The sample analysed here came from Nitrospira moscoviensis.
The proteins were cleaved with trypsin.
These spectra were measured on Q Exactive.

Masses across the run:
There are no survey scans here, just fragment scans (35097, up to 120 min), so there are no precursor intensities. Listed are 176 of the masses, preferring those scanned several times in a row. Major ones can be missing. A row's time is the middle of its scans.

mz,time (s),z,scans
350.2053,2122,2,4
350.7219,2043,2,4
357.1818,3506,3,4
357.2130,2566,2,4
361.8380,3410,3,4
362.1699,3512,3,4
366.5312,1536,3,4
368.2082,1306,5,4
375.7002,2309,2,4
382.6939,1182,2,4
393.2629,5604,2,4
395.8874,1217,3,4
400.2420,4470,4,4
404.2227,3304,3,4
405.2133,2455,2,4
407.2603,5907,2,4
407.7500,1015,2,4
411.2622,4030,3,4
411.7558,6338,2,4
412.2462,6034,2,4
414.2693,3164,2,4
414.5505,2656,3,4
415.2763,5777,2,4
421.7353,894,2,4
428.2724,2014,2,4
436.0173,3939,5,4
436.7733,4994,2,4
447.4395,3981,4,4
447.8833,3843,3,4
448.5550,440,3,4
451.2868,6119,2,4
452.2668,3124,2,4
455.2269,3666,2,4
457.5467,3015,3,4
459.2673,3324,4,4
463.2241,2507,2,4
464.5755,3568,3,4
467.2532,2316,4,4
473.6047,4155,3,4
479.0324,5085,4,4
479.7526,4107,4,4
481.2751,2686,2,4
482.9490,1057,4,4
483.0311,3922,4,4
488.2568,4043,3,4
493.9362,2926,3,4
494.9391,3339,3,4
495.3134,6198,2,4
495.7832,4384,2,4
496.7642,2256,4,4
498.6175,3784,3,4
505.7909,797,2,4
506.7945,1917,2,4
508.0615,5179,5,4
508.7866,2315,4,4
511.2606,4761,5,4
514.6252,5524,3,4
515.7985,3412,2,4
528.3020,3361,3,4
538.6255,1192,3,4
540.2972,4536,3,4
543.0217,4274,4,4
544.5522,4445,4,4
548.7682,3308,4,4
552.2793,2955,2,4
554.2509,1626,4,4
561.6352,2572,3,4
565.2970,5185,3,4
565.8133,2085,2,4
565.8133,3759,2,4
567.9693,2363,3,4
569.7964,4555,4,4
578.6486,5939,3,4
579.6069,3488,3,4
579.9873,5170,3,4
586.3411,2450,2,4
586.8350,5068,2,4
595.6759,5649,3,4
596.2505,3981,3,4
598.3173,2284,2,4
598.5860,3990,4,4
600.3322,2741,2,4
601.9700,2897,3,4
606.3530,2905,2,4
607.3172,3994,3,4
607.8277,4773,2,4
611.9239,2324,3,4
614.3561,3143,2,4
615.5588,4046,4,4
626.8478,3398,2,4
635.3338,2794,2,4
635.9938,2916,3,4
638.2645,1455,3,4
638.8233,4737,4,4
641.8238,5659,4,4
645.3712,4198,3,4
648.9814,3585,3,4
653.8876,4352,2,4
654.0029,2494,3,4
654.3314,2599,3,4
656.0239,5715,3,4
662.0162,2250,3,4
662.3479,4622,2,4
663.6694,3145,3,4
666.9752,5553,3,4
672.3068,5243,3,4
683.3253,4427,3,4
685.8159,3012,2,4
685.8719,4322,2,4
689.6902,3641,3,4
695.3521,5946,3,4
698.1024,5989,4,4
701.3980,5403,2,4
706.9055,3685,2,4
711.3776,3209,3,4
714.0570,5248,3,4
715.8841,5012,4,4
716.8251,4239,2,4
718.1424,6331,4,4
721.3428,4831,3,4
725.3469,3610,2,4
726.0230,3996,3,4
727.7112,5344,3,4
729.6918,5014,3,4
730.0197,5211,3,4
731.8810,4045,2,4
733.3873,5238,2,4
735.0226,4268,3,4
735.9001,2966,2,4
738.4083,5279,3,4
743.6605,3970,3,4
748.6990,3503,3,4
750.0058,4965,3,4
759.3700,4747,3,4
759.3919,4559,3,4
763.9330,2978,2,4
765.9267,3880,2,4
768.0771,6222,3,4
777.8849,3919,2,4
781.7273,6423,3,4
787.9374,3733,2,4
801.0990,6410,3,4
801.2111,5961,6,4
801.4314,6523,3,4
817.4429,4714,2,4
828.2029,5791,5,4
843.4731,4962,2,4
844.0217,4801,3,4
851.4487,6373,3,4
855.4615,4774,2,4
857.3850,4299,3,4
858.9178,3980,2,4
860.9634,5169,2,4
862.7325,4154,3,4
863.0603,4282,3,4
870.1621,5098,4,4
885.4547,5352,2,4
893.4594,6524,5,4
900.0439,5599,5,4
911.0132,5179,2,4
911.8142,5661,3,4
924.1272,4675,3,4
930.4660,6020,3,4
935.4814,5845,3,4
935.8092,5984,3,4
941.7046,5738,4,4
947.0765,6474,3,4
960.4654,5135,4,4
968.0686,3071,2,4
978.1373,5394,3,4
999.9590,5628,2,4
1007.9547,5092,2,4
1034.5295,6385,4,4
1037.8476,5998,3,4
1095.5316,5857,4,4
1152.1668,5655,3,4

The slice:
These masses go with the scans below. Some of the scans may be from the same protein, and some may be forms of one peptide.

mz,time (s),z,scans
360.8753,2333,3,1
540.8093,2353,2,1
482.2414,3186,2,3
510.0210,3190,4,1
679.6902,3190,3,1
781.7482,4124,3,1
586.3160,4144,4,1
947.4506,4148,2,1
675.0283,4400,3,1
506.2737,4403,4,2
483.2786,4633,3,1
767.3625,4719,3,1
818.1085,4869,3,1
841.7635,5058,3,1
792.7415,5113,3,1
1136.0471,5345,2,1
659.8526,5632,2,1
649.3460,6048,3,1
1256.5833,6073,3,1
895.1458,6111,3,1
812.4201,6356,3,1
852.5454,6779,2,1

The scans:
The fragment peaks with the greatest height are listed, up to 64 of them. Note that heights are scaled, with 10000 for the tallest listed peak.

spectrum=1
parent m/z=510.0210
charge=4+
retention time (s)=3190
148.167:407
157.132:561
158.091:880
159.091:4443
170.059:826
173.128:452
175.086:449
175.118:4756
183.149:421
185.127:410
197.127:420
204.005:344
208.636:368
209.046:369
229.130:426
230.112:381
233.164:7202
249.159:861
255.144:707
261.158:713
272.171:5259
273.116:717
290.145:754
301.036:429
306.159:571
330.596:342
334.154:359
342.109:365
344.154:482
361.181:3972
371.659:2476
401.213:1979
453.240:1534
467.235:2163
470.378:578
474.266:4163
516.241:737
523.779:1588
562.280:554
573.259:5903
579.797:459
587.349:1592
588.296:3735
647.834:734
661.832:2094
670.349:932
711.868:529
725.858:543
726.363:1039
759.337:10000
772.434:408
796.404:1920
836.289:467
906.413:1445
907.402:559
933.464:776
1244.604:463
Labelled peaks:
175.118 y1
290.145 y2
361.181 y3
474.266 y4
587.349 y5
796.404 b6
933.464 b7
467.235 b7^2
523.779 b8^2
588.296 b9^2
661.832 b10^2
725.858 b11^2
158.091 y1-17
273.116 y2-17
344.154 y3-17
249.159 a2
Possible sequences:
- YIERPHHIEFQILADR (confidence 99%)
Source protein: Pyruvate carboxylase, subunit A (pycA, A0A0K2GAB2)
Probably mixed in: LFWGDEPR/2 at m/z 510.25, with b2 261.158, y2 272.171, y3 401.213, y4 516.241, y5 573.259, y6 759.337

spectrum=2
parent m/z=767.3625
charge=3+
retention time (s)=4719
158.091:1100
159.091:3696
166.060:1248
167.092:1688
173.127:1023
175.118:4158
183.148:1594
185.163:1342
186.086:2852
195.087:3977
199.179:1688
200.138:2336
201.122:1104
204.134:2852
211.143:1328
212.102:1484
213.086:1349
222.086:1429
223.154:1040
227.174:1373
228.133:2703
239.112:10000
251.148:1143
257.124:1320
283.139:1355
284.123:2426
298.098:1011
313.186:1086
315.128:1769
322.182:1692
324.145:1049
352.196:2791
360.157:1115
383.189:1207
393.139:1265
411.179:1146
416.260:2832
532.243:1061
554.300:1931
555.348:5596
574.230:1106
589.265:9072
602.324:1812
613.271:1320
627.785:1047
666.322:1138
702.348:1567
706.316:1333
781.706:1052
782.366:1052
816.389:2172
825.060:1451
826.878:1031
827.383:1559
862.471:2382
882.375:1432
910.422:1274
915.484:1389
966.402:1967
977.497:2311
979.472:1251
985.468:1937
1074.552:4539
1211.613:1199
Labelled peaks:
175.118 y1
416.260 y3
602.324 y5
862.471 y7
977.497 y8
1074.552 y9
1211.613 y10
393.139 b4
158.091 y1-17
315.128 int(ADQ)
360.157 int(PDF)
411.179 int(HC(cam)I)
159.091 Imm-W
Possible sequences:
- YGDGVWHC(cam)IHPDFLADQLR via the M+1 peak (confidence 90%)
Source protein: DUF255 domain-containing protein (NITMOv2_2100, A0A0K2GD45)

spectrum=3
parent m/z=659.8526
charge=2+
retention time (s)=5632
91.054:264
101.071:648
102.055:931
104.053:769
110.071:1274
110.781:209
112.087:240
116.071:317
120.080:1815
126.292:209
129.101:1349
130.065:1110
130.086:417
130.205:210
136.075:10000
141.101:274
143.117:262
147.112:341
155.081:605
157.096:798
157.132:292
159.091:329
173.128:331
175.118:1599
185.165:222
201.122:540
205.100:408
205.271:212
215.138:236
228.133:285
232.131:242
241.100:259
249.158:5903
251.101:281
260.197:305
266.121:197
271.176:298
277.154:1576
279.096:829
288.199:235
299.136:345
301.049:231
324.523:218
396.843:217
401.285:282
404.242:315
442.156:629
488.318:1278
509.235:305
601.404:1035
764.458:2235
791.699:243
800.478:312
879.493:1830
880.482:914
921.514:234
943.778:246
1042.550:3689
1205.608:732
Labelled peaks:
175.118 y1
288.199 y2
401.285 y3
488.318 y4
601.404 y5
764.458 y6
879.493 y7
1042.550 y8
1205.608 y9
277.154 b2
271.176 y2-17
249.158 a2
173.128 int(LS-28)
201.122 int(LS)
251.101 int(YD-28)
279.096 int(YD)
442.156 int(YYD)
112.087 Imm-R-17
136.075 Imm-Y
Possible sequences:
- LYYDYLSLLR (confidence 99%)
Source protein: Metallo-beta-lactamase domain-containing protein (NITMOv2_4524, A0A0K2GIW5)

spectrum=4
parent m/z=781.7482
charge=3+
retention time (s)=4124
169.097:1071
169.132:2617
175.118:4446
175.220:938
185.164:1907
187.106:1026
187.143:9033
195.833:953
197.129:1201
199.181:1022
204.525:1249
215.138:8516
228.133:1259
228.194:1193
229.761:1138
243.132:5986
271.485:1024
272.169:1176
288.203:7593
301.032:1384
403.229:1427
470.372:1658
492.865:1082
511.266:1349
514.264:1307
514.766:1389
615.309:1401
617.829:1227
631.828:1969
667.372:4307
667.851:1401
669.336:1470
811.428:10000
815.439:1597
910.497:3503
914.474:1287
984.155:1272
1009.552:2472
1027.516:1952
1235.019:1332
Labelled peaks:
175.118 y1
288.203 y2
403.229 y3
615.309 y5
811.428 y7
910.497 y8
1009.552 y9
243.132 b2
631.828 b11^2
215.138 a2
169.132 int(VP-28)
197.129 int(VP)
669.336 int(PTYHAV)
Possible sequences:
- IEIGITHPTYHAVVPVPDDLR via the M+1 peak (confidence 90%)
Source protein: DUF3501 family protein (NITMOv2_3016, A0A0K2GFQ6)

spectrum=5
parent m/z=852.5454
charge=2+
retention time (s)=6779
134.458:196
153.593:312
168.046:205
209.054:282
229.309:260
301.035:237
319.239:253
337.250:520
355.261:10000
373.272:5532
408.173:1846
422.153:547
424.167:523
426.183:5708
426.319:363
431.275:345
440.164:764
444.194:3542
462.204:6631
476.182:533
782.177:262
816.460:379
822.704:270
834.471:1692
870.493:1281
Labelled peaks: none made
Possible sequences: unassigned

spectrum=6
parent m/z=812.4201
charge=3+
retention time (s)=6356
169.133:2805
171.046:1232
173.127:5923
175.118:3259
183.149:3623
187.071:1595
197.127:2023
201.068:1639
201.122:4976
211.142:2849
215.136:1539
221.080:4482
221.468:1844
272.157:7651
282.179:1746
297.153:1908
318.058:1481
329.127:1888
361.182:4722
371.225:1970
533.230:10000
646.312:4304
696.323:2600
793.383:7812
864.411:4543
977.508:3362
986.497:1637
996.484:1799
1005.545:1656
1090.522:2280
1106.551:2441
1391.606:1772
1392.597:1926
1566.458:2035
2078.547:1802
Labelled peaks:
175.118 y1
361.182 y3
533.230 y5
646.312 y6
793.383 y7
864.411 y8
977.508 y9
1106.551 y10
201.122 b2
272.157 b3
371.225 b4
173.127 a2
169.133 int(PV-28)
187.071 int(EG)
197.127 int(PV)
215.136 int(LT)
Possible sequences:
- SLAVVDFLTEGPVELAFIGDEGR via the M+1 peak (confidence 99%)
Source protein: DUF255 domain-containing protein (NITMOv2_2100, A0A0K2GD45)

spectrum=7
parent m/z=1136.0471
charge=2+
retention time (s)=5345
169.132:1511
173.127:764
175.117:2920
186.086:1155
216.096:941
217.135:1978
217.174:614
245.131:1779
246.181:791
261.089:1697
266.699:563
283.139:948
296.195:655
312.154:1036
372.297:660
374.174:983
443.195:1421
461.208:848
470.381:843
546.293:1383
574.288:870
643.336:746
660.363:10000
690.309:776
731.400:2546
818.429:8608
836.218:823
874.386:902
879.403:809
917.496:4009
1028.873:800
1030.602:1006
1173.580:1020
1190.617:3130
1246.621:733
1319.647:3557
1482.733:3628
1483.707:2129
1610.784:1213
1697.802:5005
Labelled peaks:
175.117 y1
660.363 y6
731.400 y7
818.429 y8
917.496 y9
1030.602 y10
1190.617 y11
1319.647 y12
1482.733 y13
1610.784 y14
1697.802 y15
245.131 b2
374.174 b3
461.208 b4
574.288 b5
546.293 y5-17
643.336 y6-17
1173.580 y11-17
443.195 b4-18
217.135 a2
216.096 int(SQ)
261.089 int(ME)
Possible sequences:
- LMESLSQYEC(cam)LVSAPTSSIR (confidence 99%)
Source protein: Metallo-beta-lactamase domain-containing protein (NITMOv2_4524, A0A0K2GIW5)

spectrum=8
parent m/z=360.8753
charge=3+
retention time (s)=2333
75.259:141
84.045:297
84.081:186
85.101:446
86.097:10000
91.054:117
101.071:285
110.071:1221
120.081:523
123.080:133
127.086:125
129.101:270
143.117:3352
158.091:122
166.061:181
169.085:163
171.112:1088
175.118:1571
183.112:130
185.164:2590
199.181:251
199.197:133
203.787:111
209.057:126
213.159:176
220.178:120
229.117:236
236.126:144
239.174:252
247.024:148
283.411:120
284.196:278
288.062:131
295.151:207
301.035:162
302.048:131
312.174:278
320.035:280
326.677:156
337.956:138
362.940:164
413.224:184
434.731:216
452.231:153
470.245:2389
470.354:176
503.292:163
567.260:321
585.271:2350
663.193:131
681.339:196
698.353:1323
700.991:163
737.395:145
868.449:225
Labelled peaks:
175.118 y1
312.174 y2
413.224 y3
470.245 y4
585.271 y5
698.353 y6
868.449 y8
434.731 y8^2
213.159 b2
158.091 y1-17
295.151 y2-17
452.231 y4-18
567.260 y5-18
185.164 a2
143.117 int(LG-28)
171.112 int(LG)
229.117 int(LD)
284.196 int(LGL)
86.097 Imm-L/I
110.071 Imm-H
Possible sequences:
- VLGLLDGTHR (confidence 99%)
Source protein: Metallo-beta-lactamase domain-containing protein (NITMOv2_4524, A0A0K2GIW5)

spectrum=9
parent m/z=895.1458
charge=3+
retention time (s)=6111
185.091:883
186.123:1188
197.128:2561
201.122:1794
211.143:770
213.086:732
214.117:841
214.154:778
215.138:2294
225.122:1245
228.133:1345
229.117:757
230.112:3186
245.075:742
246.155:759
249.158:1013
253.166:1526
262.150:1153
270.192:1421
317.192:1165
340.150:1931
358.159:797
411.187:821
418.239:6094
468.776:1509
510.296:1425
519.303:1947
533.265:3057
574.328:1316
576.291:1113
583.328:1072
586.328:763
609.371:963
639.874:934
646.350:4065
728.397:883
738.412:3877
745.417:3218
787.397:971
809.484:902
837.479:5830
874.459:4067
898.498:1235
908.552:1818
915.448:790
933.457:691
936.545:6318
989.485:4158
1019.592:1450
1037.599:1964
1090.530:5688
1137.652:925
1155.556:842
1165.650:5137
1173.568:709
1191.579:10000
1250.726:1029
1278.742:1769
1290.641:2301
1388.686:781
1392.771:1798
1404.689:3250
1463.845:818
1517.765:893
Labelled peaks:
246.155 y2
317.192 y3
418.239 y4
533.265 y5
646.350 y6
745.417 y7
874.459 y8
989.485 y9
1090.530 y10
1191.579 y11
1290.641 y12
1404.689 y13
1517.765 y14
270.192 b2
609.371 b5
738.412 b6
837.479 b7
936.545 b8
468.776 b8^2
1037.599 b9
519.303 b9^2
1165.650 b10
583.328 b10^2
1278.742 b11
639.874 b11^2
1392.771 b12
728.397 y7-17
1173.568 y11-18
253.166 b2-17
1019.592 b9-18
510.296 b9-18^2
574.328 b10-18^2
809.484 a7
908.552 a8
1137.652 a10
186.123 int(NV-28)
201.122 int(VT)
211.143 int(PI)
214.117 int(NV)
228.133 int(LN)
229.117 int(EV)
230.112 int(TQ)
245.075 int(DE)
340.150 int(EEV-18)
358.159 int(EEV)
Possible sequences:
- LRPIEEVVTQLNVTTDEVLDTAAR via the M+1 peak (confidence 99%)
Source protein: DUF255 domain-containing protein (NITMOv2_2100, A0A0K2GD45)

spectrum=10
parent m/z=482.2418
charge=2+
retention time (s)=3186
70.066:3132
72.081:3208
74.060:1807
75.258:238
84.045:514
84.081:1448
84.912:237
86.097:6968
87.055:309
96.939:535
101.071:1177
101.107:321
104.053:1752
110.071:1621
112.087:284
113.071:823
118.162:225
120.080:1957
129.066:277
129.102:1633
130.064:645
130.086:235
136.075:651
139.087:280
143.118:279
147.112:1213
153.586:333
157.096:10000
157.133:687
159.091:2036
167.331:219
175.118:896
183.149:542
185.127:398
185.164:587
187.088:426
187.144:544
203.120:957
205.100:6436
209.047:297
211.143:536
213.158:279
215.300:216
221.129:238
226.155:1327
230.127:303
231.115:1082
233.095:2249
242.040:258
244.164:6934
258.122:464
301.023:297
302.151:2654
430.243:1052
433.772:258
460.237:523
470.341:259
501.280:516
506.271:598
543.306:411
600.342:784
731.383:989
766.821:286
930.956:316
Labelled peaks:
147.112 y1
244.164 y2
430.243 y3
501.280 y4
600.342 y5
731.383 y6
233.095 b2
129.102 y1-18
130.086 y1-17
226.155 y2-18
74.060 a1
205.100 a2
203.120 int(MV-28)
230.127 int(AW-28)
231.115 int(MV)
258.122 int(AW)
302.151 int(MVA)
70.066 Imm-P
72.081 Imm-V
84.081 Imm-K-17
101.107 Imm-K
104.053 Imm-M
159.091 Imm-W
Possible sequences:
- TMMVAWPK (confidence 99%)
Source protein: Uncharacterized protein (NITMOv2_0482, A0A0K2G7J4)

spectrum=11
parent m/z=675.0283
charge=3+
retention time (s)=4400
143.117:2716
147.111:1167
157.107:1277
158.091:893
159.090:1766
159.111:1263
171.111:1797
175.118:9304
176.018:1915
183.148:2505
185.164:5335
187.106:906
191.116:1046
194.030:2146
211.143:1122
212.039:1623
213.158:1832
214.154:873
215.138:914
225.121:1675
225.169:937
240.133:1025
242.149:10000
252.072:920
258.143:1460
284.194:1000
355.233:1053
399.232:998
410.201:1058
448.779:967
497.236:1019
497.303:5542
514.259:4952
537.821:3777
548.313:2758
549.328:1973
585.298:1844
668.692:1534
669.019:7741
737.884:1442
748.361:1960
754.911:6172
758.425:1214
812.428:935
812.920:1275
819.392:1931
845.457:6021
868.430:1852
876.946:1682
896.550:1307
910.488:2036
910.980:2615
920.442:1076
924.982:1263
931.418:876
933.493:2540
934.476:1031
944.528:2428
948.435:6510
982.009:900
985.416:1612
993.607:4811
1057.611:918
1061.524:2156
Labelled peaks:
175.118 y1
548.313 y4
537.821 y9^2
754.911 y13^2
812.428 y14^2
876.946 y15^2
933.493 y16^2
399.232 b3
514.259 b4
585.298 b5
748.361 b6
819.392 b7
410.201 b7^2
948.435 b8
1061.524 b9
737.884 b13^2
157.107 y1-18
158.091 y1-17
758.425 y6-17
845.457 y7-17
944.528 y8-17
1057.611 y9-17
868.430 y15-17^2
924.982 y16-17^2
191.116 b3-18^2
497.236 b4-17
931.418 b8-17
920.442 a8
668.692 prec-18^3
669.019 prec-17^3
159.111 int(VS-28)
185.164 int(LV-28)
187.106 int(VS)
213.158 int(LV)
240.133 int(VSA-18)
258.143 int(VSA)
Possible sequences:
- RLEDAYAELVSARPYLR via the M+1 peak (confidence 99%)
Source protein: Metallo-beta-lactamase domain-containing protein (NITMOv2_4524, A0A0K2GIW5)

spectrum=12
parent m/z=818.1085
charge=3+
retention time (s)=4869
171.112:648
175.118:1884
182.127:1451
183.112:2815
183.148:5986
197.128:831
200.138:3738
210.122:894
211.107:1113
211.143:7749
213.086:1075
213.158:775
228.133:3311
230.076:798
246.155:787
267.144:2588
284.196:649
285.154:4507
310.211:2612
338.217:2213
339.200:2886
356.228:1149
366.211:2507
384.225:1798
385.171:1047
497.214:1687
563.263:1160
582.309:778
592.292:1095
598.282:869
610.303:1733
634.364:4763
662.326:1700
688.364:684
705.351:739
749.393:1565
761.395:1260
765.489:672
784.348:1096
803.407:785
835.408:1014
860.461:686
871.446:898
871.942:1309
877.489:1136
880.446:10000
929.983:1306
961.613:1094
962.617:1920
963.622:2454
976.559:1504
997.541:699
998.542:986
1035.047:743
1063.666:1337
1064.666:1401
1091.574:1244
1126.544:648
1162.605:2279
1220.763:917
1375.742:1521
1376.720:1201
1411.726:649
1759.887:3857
Labelled peaks:
175.118 y1
246.155 y2
634.364 y6
749.393 y7
877.489 y8
976.559 y9
1091.574 y10
1162.605 y11
1375.742 y14
688.364 y14^2
803.407 y16^2
1759.887 y18
880.446 y18^2
929.983 y19^2
1035.047 y21^2
228.133 b2
285.154 b3
384.225 b4
860.461 y8-17
871.446 y18-18^2
871.942 y18-17^2
210.122 b2-18
211.107 b2-17
267.144 b3-18
366.211 b4-18
200.138 a2
356.228 a4
171.112 int(VA)
183.148 int(PI-28)
197.128 int(VP)
211.143 int(PI)
213.158 int(IV)
310.211 int(VPI)
385.171 int(PGTE)
Possible sequences:
- QVGVPIVPGTEGGVADVKDGLAFAR (confidence 99%)
Source protein: Pyruvate carboxylase, subunit A (pycA, A0A0K2GAB2)

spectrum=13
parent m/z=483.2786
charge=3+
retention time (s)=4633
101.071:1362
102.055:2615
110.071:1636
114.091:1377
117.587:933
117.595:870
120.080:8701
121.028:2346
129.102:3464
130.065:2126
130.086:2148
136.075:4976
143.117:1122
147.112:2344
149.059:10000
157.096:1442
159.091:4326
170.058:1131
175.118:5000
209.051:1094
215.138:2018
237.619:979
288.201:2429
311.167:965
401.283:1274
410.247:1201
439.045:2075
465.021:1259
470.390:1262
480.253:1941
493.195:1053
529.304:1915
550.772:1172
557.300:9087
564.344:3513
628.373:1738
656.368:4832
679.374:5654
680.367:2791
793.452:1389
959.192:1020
Labelled peaks:
175.118 y1
288.201 y2
401.283 y3
564.344 y4
679.374 y5
557.300 b5
656.368 b6
120.080 b2-17^2
410.247 b4-18
529.304 a5
628.373 a6
102.055 Imm-E
136.075 Imm-Y
Possible sequences:
- RVATEVLDYILR (confidence 99%)
Source protein: DUF255 domain-containing protein (NITMOv2_2100, A0A0K2GD45)

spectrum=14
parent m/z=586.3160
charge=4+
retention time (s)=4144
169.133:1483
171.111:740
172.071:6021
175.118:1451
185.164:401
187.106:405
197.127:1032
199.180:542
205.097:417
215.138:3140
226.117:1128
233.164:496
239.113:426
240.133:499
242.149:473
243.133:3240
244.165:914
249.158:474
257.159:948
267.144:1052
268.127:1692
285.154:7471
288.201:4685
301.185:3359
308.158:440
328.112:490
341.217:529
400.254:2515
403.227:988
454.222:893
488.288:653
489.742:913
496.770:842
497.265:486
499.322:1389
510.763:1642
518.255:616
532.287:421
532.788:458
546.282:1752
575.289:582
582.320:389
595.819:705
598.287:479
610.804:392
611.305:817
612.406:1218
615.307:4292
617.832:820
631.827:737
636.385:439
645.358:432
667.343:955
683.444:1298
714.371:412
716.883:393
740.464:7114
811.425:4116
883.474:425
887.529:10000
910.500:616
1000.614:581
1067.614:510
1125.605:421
Labelled peaks:
175.118 y1
288.201 y2
403.227 y3
518.255 y4
615.307 y5
308.158 y5^2
714.371 y6
811.425 y7
910.500 y8
243.133 b2
1125.605 b10
631.827 b11^2
667.343 b12^2
716.883 b13^2
598.287 y5-17
496.770 y9-17^2
532.287 y10-17^2
215.138 a2
328.112 int(PDD)
532.788 y10-17^2+i
Possible sequences:
- IEIGITHPTYHAVVPVPDDLR (confidence 99%)
Source protein: DUF3501 family protein (NITMOv2_3016, A0A0K2GFQ6)
Probably mixed in: NGLFGAIVVGPK/2 at m/z 586.34, with b2 172.071, y2 244.165, b3 285.154, y3 301.185, y4 400.254, y5 499.322, y6 612.406, y7 683.444, y8 740.464, y9 887.529, y10 1000.614

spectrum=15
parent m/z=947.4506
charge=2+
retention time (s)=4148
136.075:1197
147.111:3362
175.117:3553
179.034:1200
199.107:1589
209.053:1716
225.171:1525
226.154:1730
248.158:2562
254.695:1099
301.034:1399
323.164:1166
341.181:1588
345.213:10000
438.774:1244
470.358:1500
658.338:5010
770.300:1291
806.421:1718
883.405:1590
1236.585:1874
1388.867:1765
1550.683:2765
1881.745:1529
Labelled peaks:
147.111 y1
248.158 y2
345.213 y3
658.338 y6
883.405 y15^2
226.154 b2
341.181 b3
199.107 int(PT)
Possible sequences:
- KPDGTFQWEFPTDPTK (confidence 90%)
Source protein: Metallo-beta-lactamase domain-containing protein (NITMOv2_4524, A0A0K2GIW5)

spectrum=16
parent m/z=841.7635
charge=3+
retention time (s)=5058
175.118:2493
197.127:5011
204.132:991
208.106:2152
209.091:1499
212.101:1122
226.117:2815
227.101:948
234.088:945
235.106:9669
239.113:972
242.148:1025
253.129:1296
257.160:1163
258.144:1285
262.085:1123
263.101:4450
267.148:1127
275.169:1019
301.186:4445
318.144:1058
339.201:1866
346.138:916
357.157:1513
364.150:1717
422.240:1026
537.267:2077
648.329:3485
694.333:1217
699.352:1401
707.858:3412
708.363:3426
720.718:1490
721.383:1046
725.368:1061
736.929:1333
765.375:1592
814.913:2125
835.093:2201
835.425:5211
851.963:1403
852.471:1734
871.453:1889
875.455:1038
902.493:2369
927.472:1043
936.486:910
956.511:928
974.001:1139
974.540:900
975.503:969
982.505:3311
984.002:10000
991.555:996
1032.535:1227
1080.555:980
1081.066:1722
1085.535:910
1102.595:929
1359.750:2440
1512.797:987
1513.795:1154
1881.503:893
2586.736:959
Labelled peaks:
175.118 y1
707.858 y13^2
765.375 y14^2
814.913 y15^2
871.453 y16^2
984.002 y18^2
226.117 b2
339.201 b3
725.368 y6-17
699.352 y13-17^2
208.106 b2-18
209.091 b2-17
422.240 b4-18
537.267 b5-18
875.455 b8-18
974.540 b9-18
975.503 b9-17
835.093 prec-18^3
835.425 prec-17^3
708.363 y13^2+i
Possible sequences:
- QPITDPQLVDQALSAAMPEANRR via the M+2 peak (confidence 90%)
Source protein: DUF255 domain-containing protein (NITMOv2_2100, A0A0K2GD45)

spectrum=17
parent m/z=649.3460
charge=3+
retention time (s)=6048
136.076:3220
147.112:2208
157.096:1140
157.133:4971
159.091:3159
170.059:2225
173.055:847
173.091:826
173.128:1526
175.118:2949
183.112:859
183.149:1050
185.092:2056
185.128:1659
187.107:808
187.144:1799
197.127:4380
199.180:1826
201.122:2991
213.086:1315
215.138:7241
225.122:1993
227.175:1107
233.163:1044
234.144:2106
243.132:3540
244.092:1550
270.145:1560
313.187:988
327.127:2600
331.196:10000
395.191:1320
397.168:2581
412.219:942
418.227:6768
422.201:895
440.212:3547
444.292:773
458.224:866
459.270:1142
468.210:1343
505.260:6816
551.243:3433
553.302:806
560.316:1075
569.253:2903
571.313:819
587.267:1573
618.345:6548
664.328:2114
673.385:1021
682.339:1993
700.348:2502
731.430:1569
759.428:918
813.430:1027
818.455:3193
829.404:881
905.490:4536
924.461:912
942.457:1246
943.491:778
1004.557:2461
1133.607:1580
Labelled peaks:
147.112 y1
234.144 y2
331.196 y3
418.227 y4
505.260 y5
618.345 y6
731.430 y7
818.455 y8
905.490 y9
1004.557 y10
1133.607 y11
243.132 b2
587.267 b6
700.348 b7
813.430 b8
313.187 y3-18
157.096 y3-18^2
225.122 b2-18
397.168 b4-18
468.210 b5-18
569.253 b6-18
682.339 b7-18
924.461 b9-18
215.138 a2
173.055 int(N(deam)G)
173.091 int(AT)
173.128 int(SL-28)
183.112 int(SL-18)
185.092 int(SP)
187.107 int(VS)
199.180 int(IL-28)
201.122 int(SL)
227.175 int(IL)
244.092 int(N(deam)GA)
Possible sequences:
- ELN(deam)GATILEVSSLISSPSK (confidence 95%)
Source protein: Uncharacterized protein (NITMOv2_0482, A0A0K2G7J4)

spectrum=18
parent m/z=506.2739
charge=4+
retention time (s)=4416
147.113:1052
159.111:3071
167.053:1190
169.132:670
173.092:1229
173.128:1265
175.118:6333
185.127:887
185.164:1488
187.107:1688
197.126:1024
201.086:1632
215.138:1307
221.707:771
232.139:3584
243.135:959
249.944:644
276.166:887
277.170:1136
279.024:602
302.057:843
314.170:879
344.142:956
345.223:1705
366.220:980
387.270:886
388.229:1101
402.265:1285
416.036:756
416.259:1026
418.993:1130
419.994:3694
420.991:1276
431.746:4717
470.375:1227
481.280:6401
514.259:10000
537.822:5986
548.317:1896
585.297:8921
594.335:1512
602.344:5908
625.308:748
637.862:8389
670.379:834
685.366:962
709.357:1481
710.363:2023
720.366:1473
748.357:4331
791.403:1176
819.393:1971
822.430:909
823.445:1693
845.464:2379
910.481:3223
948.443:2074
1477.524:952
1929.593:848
Labelled peaks:
175.118 y1
548.317 y4
388.229 y6^2
431.746 y7^2
481.280 y8^2
537.822 y9^2
602.344 y10^2
637.862 y11^2
514.259 b4
585.297 b5
748.357 b6
819.393 b7
948.443 b8
845.464 y7-17
720.366 a6
791.403 a7
159.111 int(VS-28)
173.092 int(AE-28)
187.107 int(VS)
201.086 int(AE)
215.138 int(LE-28)
243.135 int(LE)
314.170 int(AEL)
Possible sequences:
- RLEDAYAELVSARPYLR (confidence 99%)
Source protein: Metallo-beta-lactamase domain-containing protein (NITMOv2_4524, A0A0K2GIW5)

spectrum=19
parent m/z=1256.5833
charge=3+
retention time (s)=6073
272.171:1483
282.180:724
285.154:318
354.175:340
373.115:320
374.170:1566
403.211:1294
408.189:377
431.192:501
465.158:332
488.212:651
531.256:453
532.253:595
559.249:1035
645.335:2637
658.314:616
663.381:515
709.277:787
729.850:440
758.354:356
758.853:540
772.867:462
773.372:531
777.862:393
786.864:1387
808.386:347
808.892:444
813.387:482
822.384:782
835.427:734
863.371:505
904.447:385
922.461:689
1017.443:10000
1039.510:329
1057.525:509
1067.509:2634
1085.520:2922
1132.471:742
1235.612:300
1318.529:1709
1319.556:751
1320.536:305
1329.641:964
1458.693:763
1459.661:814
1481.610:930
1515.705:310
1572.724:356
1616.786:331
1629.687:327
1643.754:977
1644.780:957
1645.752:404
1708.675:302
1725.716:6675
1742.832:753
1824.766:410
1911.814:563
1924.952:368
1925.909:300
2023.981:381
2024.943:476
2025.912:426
Labelled peaks:
272.171 y2
403.211 y3
532.253 y4
645.335 y5
1017.443 y8
1132.471 y9
1318.529 y11
1481.610 y12
1725.716 y14
863.371 y14^2
1824.766 y15
1911.814 y16
663.381 b6
835.427 b8
922.461 b9
1085.520 b10
1329.641 b12
1458.693 b13
729.850 b13^2
1515.705 b14
758.354 b14^2
1572.724 b15
786.864 b15^2
1643.754 b16
822.384 b16^2
1742.832 b17
1708.675 y14-17
904.447 b9-18
1067.509 b10-18
777.862 b15-18^2
813.387 b16-18^2
1924.952 b19-18
1057.525 a10
285.154 int(GGAV)
373.115 int(DPC(cam))
374.170 int(PFE)
408.189 int(YPF)
431.192 int(PFEG)
465.158 int(YGED)
488.212 int(PFEGG)
559.249 int(PFEGGA)
709.277 int(PFYGED)
758.853 b14^2+i
Possible sequences:
- IVELAHGDSYPFEGGAVISVPFYGEDPC(cam)DLEMPR via the M+1 peak (confidence 99%)
Source protein: Metallo-beta-lactamase domain-containing protein (NITMOv2_4524, A0A0K2GIW5)

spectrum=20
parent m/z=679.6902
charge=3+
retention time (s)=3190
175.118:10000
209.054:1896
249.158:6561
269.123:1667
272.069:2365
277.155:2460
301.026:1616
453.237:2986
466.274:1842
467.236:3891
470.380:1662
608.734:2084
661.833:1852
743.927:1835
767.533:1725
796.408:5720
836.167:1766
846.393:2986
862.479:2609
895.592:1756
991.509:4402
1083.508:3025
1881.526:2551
The same neutral mass as scan 1, at another charge and at about the same time. Recurring here: scan 1's b6, b7^2, b10^2 and y1.
Labelled peaks:
175.118 y1
862.479 y7
991.509 y8
277.155 b2
796.408 b6
467.236 b7^2
661.833 b10^2
249.158 a2
Possible sequences:
- YIERPHHIEFQILADR (confidence 90%)
Source protein: Pyruvate carboxylase, subunit A (pycA, A0A0K2GAB2)

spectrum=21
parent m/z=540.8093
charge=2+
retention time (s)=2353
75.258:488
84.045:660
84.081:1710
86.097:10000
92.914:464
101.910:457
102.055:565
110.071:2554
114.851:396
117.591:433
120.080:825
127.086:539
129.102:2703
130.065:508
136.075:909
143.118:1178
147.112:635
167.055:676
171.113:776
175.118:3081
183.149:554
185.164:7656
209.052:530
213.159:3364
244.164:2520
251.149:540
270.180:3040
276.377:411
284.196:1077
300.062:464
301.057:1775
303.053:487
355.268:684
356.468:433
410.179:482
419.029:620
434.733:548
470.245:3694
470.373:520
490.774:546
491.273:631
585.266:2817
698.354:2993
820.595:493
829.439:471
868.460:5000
The same neutral mass as scan 8, in a different charge state and at about the same time. Shared peaks include scan 8's b2, y1, y4, y5, y6, y8 and y8^2.
Labelled peaks:
175.118 y1
470.245 y4
585.266 y5
698.354 y6
868.460 y8
434.733 y8^2
491.273 y9^2
213.159 b2
270.180 b3
185.164 a2
143.118 int(LG-28)
171.113 int(LG)
284.196 int(LGL)
86.097 Imm-L/I
110.071 Imm-H
Possible sequences:
- VLGLLDGTHR (confidence 99%)
Source protein: Metallo-beta-lactamase domain-containing protein (NITMOv2_4524, A0A0K2GIW5)

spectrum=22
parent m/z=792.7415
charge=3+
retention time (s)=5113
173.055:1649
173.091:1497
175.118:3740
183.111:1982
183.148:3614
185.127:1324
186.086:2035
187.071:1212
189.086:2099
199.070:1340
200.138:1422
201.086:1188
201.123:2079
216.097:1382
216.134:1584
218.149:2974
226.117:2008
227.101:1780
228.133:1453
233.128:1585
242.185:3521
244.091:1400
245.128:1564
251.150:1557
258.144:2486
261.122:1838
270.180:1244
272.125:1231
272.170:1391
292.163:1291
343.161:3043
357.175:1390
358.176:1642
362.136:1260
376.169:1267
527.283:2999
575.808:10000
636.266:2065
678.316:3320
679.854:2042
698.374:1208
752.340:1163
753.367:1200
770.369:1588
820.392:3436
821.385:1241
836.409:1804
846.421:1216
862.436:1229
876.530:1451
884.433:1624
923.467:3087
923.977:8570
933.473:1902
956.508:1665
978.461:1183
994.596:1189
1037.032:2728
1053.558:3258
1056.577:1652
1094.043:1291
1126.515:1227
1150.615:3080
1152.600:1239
Labelled peaks:
218.149 y2
956.508 y8
1053.558 y9
527.283 y9^2
1150.615 y10
575.808 y10^2
357.175 b4
862.436 b8
200.138 y2-18
1037.032 y18-17^2
201.123 a2
258.144 a3
228.133 int(GAV)
244.091 int(DGA)
343.161 int(DGAV)
358.176 int(PPY)
636.266 int(PPYYD)
Possible sequences:
- IDGAVYKDYTVPPYYDALLAK via the M+1 peak (confidence 75%)
Source protein: Pyruvate carboxylase, subunit A (pycA, A0A0K2GAB2), if the peptide is right

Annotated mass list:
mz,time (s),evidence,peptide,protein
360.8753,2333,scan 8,VLGLLDGTHR,Metallo-beta-lactamase domain-containing protein (A0A0K2GIW5)
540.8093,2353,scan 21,VLGLLDGTHR,Metallo-beta-lactamase domain-containing protein (A0A0K2GIW5)
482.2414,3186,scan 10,TMMVAWPK,Uncharacterized protein (A0A0K2G7J4)
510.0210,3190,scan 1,YIERPHHIEFQILADR,pycA
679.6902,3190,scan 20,YIERPHHIEFQILADR,pycA
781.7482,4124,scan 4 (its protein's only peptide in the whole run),IEIGITHPTYHAVVPVPDDLR via the M+1 peak,DUF3501 family protein (A0A0K2GFQ6) (rests on one peptide)
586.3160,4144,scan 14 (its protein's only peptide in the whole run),IEIGITHPTYHAVVPVPDDLR,DUF3501 family protein (A0A0K2GFQ6) (rests on one peptide)
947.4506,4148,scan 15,KPDGTFQWEFPTDPTK,Metallo-beta-lactamase domain-containing protein (A0A0K2GIW5)
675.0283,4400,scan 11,RLEDAYAELVSARPYLR via the M+1 peak,Metallo-beta-lactamase domain-containing protein (A0A0K2GIW5)
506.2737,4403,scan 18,RLEDAYAELVSARPYLR,Metallo-beta-lactamase domain-containing protein (A0A0K2GIW5)
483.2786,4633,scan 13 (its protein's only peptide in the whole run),RVATEVLDYILR,DUF255 domain-containing protein (A0A0K2GD45) (rests on one peptide)
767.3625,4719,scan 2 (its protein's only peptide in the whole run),YGDGVWHC(cam)IHPDFLADQLR via the M+1 peak,DUF255 domain-containing protein (A0A0K2GD45) (rests on one peptide)
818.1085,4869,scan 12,QVGVPIVPGTEGGVADVKDGLAFAR,pycA
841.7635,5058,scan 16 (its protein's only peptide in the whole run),QPITDPQLVDQALSAAMPEANRR via the M+2 peak,DUF255 domain-containing protein (A0A0K2GD45) (rests on one peptide)
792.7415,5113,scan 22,IDGAVYKDYTVPPYYDALLAK via the M+1 peak (uncertain),"pycA, if the peptide is right"
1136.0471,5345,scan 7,LMESLSQYEC(cam)LVSAPTSSIR,Metallo-beta-lactamase domain-containing protein (A0A0K2GIW5)
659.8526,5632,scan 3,LYYDYLSLLR,Metallo-beta-lactamase domain-containing protein (A0A0K2GIW5)
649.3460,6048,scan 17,ELN(deam)GATILEVSSLISSPSK,Uncharacterized protein (A0A0K2G7J4)
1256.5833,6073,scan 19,IVELAHGDSYPFEGGAVISVPFYGEDPC(cam)DLEMPR via the M+1 peak,Metallo-beta-lactamase domain-containing protein (A0A0K2GIW5)
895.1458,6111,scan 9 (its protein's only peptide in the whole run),LRPIEEVVTQLNVTTDEVLDTAAR via the M+1 peak,DUF255 domain-containing protein (A0A0K2GD45) (rests on one peptide)
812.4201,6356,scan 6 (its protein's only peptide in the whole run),SLAVVDFLTEGPVELAFIGDEGR via the M+1 peak,DUF255 domain-containing protein (A0A0K2GD45) (rests on one peptide)
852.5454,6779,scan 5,unassigned,-

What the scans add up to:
- Scans 1, 12 and 20: 2 peptides of Pyruvate carboxylase, subunit A (pycA, A0A0K2GAB2). These scans cover residues 149-173 and 226-241 of its 497 residues. Scan 22 may belong here too.
- Scans 2, 6, 9, 13 and 16: 5 peptides of DUF255 domain-containing protein (NITMOv2_2100, A0A0K2GD45). These scans cover residues 298-309, 375-398, 595-617, 673-695 and 842-860 of its 1224 residues.
- Scans 3, 7, 8, 11, 15, 18, 19 and 21: 6 peptides of Metallo-beta-lactamase domain-containing protein (NITMOv2_4524, A0A0K2GIW5). These scans cover residues 79-95, 103-118, 154-163, 185-204, 297-306 and 313-346 of its 542 residues.
- Scans 10 and 17: 2 peptides of Uncharacterized protein (NITMOv2_0482, A0A0K2G7J4). These scans cover residues 68-86 and 152-159 of its 166 residues.